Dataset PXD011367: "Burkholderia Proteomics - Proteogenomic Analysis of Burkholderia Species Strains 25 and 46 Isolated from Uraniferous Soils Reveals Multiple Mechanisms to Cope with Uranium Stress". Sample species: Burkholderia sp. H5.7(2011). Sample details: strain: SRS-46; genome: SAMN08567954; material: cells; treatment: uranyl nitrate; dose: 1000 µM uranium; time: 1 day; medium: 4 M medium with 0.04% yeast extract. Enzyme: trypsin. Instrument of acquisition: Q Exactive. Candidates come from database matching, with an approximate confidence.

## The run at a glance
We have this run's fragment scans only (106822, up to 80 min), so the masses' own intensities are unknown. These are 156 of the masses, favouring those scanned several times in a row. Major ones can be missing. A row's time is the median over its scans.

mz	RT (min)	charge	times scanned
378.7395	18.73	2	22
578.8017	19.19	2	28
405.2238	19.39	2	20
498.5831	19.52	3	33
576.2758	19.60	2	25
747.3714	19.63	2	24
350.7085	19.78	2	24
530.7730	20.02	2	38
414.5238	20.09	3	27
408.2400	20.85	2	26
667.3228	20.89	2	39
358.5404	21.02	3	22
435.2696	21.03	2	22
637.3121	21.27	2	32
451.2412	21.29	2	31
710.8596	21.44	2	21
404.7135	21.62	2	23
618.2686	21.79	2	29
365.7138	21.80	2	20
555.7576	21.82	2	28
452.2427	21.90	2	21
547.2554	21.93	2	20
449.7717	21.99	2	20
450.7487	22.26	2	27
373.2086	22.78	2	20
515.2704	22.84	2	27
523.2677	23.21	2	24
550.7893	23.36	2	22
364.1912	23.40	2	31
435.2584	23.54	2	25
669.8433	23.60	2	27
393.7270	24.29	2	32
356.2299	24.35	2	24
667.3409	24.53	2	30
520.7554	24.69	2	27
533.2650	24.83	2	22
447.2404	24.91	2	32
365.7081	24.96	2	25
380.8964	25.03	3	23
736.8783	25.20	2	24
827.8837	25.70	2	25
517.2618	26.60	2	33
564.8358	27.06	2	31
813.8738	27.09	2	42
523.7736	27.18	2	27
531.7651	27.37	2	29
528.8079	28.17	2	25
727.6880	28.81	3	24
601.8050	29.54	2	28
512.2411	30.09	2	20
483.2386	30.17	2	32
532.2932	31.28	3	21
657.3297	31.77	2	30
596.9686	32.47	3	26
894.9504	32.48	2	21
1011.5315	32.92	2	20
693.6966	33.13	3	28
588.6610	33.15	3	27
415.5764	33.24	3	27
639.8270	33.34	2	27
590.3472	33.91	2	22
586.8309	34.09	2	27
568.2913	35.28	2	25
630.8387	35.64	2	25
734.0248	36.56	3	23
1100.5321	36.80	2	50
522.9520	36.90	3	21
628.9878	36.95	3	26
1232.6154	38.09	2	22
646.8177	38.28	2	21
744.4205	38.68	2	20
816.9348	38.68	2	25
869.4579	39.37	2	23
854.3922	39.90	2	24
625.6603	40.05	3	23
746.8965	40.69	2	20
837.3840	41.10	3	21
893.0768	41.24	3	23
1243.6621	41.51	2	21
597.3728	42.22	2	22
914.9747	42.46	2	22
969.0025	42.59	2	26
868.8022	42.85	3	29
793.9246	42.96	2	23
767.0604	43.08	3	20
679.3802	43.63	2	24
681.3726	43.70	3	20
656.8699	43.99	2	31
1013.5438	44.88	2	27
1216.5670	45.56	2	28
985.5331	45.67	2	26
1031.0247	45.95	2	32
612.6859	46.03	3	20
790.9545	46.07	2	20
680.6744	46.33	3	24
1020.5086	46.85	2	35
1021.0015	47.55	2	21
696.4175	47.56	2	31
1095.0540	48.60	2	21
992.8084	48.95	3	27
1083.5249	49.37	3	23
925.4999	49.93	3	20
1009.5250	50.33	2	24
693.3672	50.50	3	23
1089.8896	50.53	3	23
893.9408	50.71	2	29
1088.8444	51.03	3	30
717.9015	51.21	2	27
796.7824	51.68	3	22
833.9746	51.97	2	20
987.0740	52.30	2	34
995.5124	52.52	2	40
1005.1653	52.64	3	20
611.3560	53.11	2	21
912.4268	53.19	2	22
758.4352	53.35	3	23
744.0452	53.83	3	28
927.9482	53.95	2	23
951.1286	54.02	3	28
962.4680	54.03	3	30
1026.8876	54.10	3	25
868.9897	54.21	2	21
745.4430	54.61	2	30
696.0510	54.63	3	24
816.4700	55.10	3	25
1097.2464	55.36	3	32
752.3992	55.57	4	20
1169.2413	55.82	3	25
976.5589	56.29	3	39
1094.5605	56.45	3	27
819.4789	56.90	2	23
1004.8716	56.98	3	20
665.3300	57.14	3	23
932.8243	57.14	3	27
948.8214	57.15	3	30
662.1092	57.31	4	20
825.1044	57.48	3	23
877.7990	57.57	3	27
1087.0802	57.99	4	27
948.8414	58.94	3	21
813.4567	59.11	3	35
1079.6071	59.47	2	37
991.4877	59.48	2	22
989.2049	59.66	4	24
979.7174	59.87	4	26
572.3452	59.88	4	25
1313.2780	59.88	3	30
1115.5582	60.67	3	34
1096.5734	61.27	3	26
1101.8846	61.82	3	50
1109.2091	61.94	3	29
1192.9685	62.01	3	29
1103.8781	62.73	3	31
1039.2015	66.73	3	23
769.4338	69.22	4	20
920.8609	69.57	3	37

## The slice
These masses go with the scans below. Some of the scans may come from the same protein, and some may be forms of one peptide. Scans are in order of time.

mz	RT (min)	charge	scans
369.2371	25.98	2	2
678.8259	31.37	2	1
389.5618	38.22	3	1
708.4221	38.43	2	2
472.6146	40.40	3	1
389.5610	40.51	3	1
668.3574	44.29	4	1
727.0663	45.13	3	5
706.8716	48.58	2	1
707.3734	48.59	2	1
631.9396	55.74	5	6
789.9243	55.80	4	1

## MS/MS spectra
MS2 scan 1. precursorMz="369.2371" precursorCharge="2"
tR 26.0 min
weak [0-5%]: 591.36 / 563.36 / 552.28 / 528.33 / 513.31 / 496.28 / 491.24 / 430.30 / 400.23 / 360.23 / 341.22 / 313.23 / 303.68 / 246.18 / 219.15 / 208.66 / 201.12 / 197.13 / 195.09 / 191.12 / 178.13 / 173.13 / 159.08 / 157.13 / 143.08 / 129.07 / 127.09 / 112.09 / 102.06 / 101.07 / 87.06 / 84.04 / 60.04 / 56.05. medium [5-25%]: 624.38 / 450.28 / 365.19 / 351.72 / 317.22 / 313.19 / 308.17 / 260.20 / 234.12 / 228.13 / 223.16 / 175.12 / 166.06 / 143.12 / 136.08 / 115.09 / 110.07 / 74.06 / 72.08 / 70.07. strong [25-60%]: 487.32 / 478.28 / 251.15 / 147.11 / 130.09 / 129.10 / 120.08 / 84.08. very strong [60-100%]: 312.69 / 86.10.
Fragment ions:
ion	m/z
y1+ +K	147.11
y3+ +VA	317.22
y5+ +AV	487.32
y6+ +H	624.38
y6++	312.69
b2+ +LH	251.15
b6+	591.36
y1-H2O+	129.10
y1-NH3+	130.09
y2-NH3+	201.12
a2+	223.16
a6+	563.36
prec-H2O++	360.23
internal HAV	308.17
internal AVVA	341.22
imm(V)	72.08
imm(K-NH3)	84.08
imm(L/I)	86.10
imm(H)	110.07
ID: LHAVVAK
Assignment confidence: 0.35
Lower-ranked matches: HIVAGLK (confidence 0.15); IHVAGLK (confidence 0.05)

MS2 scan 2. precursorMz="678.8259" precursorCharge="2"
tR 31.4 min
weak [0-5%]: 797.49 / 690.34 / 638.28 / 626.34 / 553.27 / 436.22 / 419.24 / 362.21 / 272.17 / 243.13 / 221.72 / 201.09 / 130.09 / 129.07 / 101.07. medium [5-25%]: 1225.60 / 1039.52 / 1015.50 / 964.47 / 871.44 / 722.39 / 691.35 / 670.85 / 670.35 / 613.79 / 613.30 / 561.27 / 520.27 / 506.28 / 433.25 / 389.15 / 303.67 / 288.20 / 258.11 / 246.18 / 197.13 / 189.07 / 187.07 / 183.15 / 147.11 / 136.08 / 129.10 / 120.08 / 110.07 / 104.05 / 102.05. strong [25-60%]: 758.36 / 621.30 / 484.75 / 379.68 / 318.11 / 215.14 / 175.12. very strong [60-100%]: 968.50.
Fragment ions: none
ID: no confident match

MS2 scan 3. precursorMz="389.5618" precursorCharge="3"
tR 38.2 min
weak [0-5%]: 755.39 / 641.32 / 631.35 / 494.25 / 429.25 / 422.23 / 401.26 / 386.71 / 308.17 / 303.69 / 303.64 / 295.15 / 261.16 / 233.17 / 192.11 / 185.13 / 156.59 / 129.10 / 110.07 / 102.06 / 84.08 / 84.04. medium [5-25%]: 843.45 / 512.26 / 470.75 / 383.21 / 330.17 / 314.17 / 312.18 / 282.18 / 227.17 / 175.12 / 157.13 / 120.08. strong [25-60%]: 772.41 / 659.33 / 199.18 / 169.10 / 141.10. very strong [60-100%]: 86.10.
Fragment ions:
ion	m/z
y1+ +R	175.12
y2+ +H	312.18
y2++	156.59
y3+ +A	383.21
y3++	192.11
y4+ +E	512.26
y5+ +F	659.33
y5++	330.17
y6+ +L	772.41
y6++	386.71
y7+ +A	843.45
y7++	422.23
y8++ +P	470.75
y8+++	314.17
b2+ +IL	227.17
y2-NH3+	295.15
y4-H2O+	494.25
y5-H2O+	641.32
y6-NH3+	755.39
a2+	199.18
internal PA-CO	141.10
internal AL-CO	157.13
internal PA	169.10
internal AL	185.13
internal LF-CO	233.17
internal LF	261.16
internal LPA	282.18
internal PALF	429.25
imm(E-H2O)	84.04
imm(L/I)	86.10
imm(E)	102.06
imm(H)	110.07
imm(F)	120.08
ID: ILPALFEAHR
Assignment confidence: 0.99
Protein: Glucose-6-phosphate 1-dehydrogenase (zwf, A0AAW3NLI4, Burkholderia ubonensis)

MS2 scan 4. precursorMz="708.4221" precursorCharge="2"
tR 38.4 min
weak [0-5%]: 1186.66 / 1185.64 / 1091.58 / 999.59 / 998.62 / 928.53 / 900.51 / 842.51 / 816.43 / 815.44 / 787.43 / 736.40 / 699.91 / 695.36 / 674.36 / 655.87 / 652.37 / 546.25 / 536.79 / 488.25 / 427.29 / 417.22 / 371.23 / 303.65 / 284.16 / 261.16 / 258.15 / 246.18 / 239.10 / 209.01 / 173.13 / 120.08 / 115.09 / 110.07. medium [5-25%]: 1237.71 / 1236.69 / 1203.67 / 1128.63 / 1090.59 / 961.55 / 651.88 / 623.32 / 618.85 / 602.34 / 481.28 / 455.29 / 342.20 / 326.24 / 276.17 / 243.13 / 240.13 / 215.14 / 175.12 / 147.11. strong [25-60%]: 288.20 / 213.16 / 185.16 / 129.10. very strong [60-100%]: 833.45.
Fragment ions:
ion	m/z
y1+ +R	175.12
y2+ +L	288.20
y5+ +GYD	623.32
y6+ +L	736.40
y7+ +P	833.45
y7++	417.22
y8+ +K	961.55
y8++	481.28
y9+ +E	1090.59
y10+ +L	1203.67
y10++	602.34
y11++ +V	651.88
b2+ +IV	213.16
b3+ +L	326.24
b4+ +E	455.29
b10+	1128.63
y7-H2O+	815.44
y7-NH3+	816.43
y9-H2O++	536.79
a2+	185.16
a4+	427.29
internal LE-CO	215.14
internal EK-H2O	240.13
internal LE	243.13
internal EK	258.15
internal VLE	342.20
internal LEK	371.23
internal PLGYD	546.25
ID: IVLEKPLGYDLR
Assignment confidence: 0.99
Protein: Glucose-6-phosphate 1-dehydrogenase (zwf, A0AAW3NLI4, Burkholderia ubonensis)

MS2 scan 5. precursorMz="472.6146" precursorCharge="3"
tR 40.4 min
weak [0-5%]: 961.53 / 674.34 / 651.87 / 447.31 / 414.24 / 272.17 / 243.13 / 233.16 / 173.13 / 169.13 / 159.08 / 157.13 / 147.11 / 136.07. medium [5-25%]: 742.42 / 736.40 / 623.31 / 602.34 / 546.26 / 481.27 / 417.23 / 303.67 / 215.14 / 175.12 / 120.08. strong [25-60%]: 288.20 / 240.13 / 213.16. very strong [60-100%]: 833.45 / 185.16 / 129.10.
Same neutral mass as scan 4, in a different charge state, but 2 min later. Shared peaks include scan 4's y5+, y6+, y7+, y7++, y8+, y8++, y10++ and y11++.
Fragment ions:
ion	m/z
y1+ +R	175.12
y2+ +L	288.20
y5+ +GYD	623.31
y6+ +L	736.40
y7+ +P	833.45
y7++	417.23
y8+ +K	961.53
y8++	481.27
y10++ +LE	602.34
y11++ +V	651.87
b2+ +IV	213.16
a2+	185.16
internal LE-CO	215.14
internal LE	243.13
internal PLGYD	546.26
imm(Y)	136.07
ID: IVLEKPLGYDLR
Assignment confidence: 0.99
Protein: Glucose-6-phosphate 1-dehydrogenase (zwf, A0AAW3NLI4, Burkholderia ubonensis)

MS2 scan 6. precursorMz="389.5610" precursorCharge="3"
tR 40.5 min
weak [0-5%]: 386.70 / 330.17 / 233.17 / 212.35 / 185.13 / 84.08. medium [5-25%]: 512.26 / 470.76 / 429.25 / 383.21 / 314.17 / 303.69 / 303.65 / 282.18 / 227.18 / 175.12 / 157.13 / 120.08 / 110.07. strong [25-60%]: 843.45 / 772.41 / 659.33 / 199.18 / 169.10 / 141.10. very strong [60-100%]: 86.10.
Same precursor as scan 3, but 2 min later. Recurring here: scan 3's y4+, y5+, y5++, y6+, y6++, y7+, y8++ and y8+++.
Fragment ions:
ion	m/z
y1+ +R	175.12
y3+ +AH	383.21
y4+ +E	512.26
y5+ +F	659.33
y5++	330.17
y6+ +L	772.41
y6++	386.70
y7+ +A	843.45
y8++ +P	470.76
y8+++	314.17
b2+ +IL	227.18
a2+	199.18
internal PA-CO	141.10
internal AL-CO	157.13
internal PA	169.10
internal AL	185.13
internal LPA	282.18
internal PALF	429.25
imm(L/I)	86.10
imm(H)	110.07
imm(F)	120.08
ID: ILPALFEAHR
Assignment confidence: 0.99
Protein: Glucose-6-phosphate 1-dehydrogenase (zwf, A0AAW3NLI4, Burkholderia ubonensis)

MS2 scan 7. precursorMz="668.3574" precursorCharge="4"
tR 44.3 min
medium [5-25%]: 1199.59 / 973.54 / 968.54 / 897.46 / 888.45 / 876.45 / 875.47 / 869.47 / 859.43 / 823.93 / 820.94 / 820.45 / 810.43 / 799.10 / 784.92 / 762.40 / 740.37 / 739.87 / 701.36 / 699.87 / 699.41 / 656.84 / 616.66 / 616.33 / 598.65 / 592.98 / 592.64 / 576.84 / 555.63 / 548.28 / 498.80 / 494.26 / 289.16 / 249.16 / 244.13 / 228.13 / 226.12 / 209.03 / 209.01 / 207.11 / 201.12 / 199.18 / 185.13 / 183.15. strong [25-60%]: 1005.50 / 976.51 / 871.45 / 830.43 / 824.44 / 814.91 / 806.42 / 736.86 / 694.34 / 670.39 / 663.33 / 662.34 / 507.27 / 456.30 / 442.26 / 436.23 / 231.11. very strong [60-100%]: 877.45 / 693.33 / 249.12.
Fragment ions:
ion	m/z
y3+ +GGR	289.16
y4+ +F	436.23
y5+ +A	507.27
y7+ +GE	693.33
y8+ +I	806.42
y9+ +A	877.45
y10+ +Q	1005.50
y12+ +GH	1199.59
y13++ +L	656.84
y16+++ +GVC(+71.04)	548.28
b16++	897.46
b16+++	598.65
y9-H2O+	859.43
y10-H2O++	494.26
b15-H2O++	824.44
a2+	249.12
ID: EFSGRKPILGVC(+71.04)LGHQAIGEAFGGR
Assignment confidence: 0.30
Protein: Aminodeoxychorismate/anthranilate synthase component II (DPR02_34575, A0AAQ0F633, Burkholderia cepacia), if the peptide is right

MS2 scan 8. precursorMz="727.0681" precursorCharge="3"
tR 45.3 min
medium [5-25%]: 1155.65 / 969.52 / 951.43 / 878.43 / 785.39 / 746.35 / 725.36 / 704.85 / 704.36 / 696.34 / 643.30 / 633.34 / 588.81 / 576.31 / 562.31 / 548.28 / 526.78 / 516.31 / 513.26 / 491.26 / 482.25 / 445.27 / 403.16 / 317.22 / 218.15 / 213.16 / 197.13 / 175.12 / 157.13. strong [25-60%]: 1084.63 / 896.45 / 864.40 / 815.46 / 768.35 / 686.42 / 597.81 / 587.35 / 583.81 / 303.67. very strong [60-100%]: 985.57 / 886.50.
Fragment ions: none
ID: unknown

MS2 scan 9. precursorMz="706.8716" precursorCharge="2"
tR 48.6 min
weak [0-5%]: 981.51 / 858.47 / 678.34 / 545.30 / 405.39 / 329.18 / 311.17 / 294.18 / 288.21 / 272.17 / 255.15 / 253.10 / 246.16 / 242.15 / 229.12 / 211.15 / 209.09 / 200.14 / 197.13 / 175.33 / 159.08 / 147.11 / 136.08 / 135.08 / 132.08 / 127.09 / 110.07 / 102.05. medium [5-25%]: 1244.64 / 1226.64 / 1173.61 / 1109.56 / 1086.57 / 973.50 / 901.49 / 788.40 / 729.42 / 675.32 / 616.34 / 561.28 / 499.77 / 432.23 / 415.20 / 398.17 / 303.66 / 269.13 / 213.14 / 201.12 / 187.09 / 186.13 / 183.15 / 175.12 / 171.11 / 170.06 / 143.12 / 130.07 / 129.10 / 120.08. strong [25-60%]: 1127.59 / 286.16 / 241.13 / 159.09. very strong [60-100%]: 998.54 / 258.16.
Fragment ions:
ion	m/z
y1+ +R	175.12
y2+ +A	246.16
y3+ +W	432.23
y4+ +E	561.28
y5+ +N	675.32
y6+ +L	788.40
y7+ +I	901.49
y8+ +P	998.54
y8++	499.77
y9+ +E	1127.59
y10+ +V	1226.64
b2+ +WV	286.16
b3+ +E	415.20
b8+	981.51
y9-H2O+	1109.56
a2+	258.16
internal PI-CO	183.15
internal VE-CO	201.12
internal PI	211.15
internal VE	229.12
imm(E)	102.05
imm(W)	159.09
ID: WVEPILNEWAR
Assignment confidence: 0.99
Protein: Glucose-6-phosphate 1-dehydrogenase (zwf, A0AAW3NLI4, Burkholderia ubonensis)

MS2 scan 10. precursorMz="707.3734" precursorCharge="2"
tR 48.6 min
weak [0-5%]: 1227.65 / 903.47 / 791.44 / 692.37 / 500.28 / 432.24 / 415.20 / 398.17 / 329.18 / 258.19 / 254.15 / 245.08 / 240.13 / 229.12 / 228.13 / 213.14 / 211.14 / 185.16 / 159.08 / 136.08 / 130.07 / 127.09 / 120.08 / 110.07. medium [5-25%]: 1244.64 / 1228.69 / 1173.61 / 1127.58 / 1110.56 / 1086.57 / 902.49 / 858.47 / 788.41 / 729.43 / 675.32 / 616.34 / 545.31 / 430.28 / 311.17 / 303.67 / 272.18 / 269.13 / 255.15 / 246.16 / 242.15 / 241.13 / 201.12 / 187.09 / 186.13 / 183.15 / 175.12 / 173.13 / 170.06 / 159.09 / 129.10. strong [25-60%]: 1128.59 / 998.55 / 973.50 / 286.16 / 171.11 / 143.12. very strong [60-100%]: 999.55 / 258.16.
Fragment ions:
ion	m/z
y1+ +R	175.12
y2+ +A	246.16
y3+ +W	432.24
y5+ +NE	675.32
y6+ +L	788.41
y8+ +PI	998.55
y9+ +E	1127.58
b2+ +WV	286.16
b3+ +E	415.20
y9-NH3+	1110.56
a2+	258.16
imm(W)	159.09
y8+ iso1	999.55
y9+ iso1	1128.59
ID: WVEPILNEWAR as its M+1 isotope
Assignment confidence: 0.99
Protein: Glucose-6-phosphate 1-dehydrogenase (zwf, A0AAW3NLI4, Burkholderia ubonensis)

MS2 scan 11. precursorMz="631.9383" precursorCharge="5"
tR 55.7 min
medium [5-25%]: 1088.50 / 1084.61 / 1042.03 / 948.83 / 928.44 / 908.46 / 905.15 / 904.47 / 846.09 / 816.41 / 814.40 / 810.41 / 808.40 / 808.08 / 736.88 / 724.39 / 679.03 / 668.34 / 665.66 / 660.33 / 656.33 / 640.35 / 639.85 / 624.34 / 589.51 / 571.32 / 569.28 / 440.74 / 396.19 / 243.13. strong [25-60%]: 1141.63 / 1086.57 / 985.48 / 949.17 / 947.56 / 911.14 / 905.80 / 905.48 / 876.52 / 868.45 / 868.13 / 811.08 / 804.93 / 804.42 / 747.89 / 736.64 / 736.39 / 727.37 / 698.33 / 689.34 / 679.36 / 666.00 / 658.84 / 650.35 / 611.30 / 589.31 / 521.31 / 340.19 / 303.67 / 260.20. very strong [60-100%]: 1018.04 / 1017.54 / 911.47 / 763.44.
Fragment ions:
ion	m/z
y2+ +LK	260.20
y4+ +NF	521.31
y5+ +E	650.35
y6+ +L	763.44
y7+ +L	876.52
y8+ +A	947.56
y9+ +H	1084.61
y10+ +G	1141.63
y10++	571.32
y11++ +H	639.85
y13++ +SE	747.89
y18++	1017.54
y19+++ +H	724.39
y23+++	868.13
y24+++ +E	911.14
y25+++ +I	948.83
internal PIE	340.19
internal PIEGVQ	624.34
y11++ iso1	640.35
y18++ iso1	1018.04
ID: TLPIEGVQFHPESILSEHGHALLENFLK
Assignment confidence: 0.99
Protein: Aminodeoxychorismate/anthranilate synthase component II (DPR02_34575, A0AAQ0F633, Burkholderia cepacia)

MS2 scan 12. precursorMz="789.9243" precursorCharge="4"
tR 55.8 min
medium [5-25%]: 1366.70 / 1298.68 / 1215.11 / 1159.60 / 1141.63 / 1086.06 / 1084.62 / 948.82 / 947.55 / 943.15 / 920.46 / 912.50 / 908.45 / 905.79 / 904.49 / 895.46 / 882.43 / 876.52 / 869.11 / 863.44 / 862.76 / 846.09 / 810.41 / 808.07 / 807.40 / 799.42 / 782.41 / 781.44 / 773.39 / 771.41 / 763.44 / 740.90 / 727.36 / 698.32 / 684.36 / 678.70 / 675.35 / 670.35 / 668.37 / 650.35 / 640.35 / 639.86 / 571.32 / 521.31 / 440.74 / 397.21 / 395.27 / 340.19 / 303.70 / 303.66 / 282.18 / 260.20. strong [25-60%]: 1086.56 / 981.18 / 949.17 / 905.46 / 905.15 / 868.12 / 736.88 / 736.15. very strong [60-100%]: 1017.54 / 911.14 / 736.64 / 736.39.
Fragment ions:
ion	m/z
y2+ +LK	260.20
y4+ +NF	521.31
y5+ +E	650.35
y6+ +L	763.44
y7+ +L	876.52
y8+ +A	947.55
y9+ +H	1084.62
y10+ +G	1141.63
y10++	571.32
y11++ +H	639.86
y16++	904.49
y18++ +PE	1017.54
y18+++	678.70
y19++ +H	1086.06
y20++ +F	1159.60
y20+++	773.39
y23+++ +GVQ	868.12
y24+++ +E	911.14
y25+++ +I	948.82
y26+++ +P	981.18
y21-NH3++	1215.11
b25-NH3++	1366.70
internal PIE	340.19
internal PIEG	397.21
y11++ iso1	640.35
y19++ iso1	1086.56
ID: TLPIEGVQFHPESILSEHGHALLENFLK as its M+1 isotope
Assignment confidence: 0.95
Protein: Aminodeoxychorismate/anthranilate synthase component II (DPR02_34575, A0AAQ0F633, Burkholderia cepacia)

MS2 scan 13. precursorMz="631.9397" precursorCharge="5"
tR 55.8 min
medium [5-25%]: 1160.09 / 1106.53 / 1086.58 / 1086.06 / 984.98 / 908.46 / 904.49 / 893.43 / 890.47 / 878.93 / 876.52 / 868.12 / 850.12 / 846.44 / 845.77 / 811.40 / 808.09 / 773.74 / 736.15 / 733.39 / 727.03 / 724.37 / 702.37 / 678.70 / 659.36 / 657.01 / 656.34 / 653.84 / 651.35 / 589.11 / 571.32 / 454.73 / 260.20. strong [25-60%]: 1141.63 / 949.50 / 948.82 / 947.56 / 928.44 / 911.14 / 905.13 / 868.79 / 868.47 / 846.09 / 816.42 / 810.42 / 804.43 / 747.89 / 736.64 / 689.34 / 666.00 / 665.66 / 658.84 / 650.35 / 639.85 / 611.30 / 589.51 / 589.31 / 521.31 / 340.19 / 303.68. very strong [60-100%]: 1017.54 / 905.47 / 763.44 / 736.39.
Same precursor as scan 11 and at about the same time. Recurring here: that scan's y10++, y11++, y13++, y18++, y19+++, y23+++, y24+++ and y25+++.
Fragment ions:
ion	m/z
y2+ +LK	260.20
y4+ +NF	521.31
y5+ +E	650.35
y6+ +L	763.44
y7+ +L	876.52
y8+ +A	947.56
y10+ +GH	1141.63
y10++	571.32
y11++ +H	639.85
y13++ +SE	747.89
y14++ +L	804.43
y16++ +SI	904.49
y18++ +PE	1017.54
y18+++	678.70
y19++ +H	1086.06
y19+++	724.37
y23+++	868.12
y24+++ +E	911.14
y25+++ +I	948.82
y26^5 +P	589.11
internal PIE	340.19
y26^5 iso1	589.31
y26^5 iso2	589.51
ID: TLPIEGVQFHPESILSEHGHALLENFLK
Assignment confidence: 0.99
Protein: Aminodeoxychorismate/anthranilate synthase component II (DPR02_34575, A0AAQ0F633, Burkholderia cepacia)

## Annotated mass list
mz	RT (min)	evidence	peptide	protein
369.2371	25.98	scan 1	LHAVVAK (only a guess)	-
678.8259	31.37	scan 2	unassigned	-
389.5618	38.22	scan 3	ILPALFEAHR	zwf
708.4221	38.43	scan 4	IVLEKPLGYDLR	zwf
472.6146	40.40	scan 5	IVLEKPLGYDLR	zwf
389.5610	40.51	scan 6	ILPALFEAHR	zwf
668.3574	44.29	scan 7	EFSGRKPILGVC(+71.04)LGHQAIGEAFGGR (only a guess)	Aminodeoxychorismate/anthranilate synthase component II (A0AAQ0F633), if the peptide is right
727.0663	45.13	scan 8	unassigned	-
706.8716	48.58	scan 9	WVEPILNEWAR	zwf
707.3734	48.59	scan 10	WVEPILNEWAR as its M+1 isotope	zwf
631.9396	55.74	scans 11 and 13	TLPIEGVQFHPESILSEHGHALLENFLK	Aminodeoxychorismate/anthranilate synthase component II (A0AAQ0F633)
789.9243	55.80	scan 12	TLPIEGVQFHPESILSEHGHALLENFLK as its M+1 isotope	Aminodeoxychorismate/anthranilate synthase component II (A0AAQ0F633)

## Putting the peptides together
- Scans 3, 4, 5, 6, 9 and 10: 3 peptides of Glucose-6-phosphate 1-dehydrogenase (zwf, A0AAW3NLI4, Burkholderia ubonensis). These scans cover residues 23-32, 143-154 and 445-455 of its 489 residues.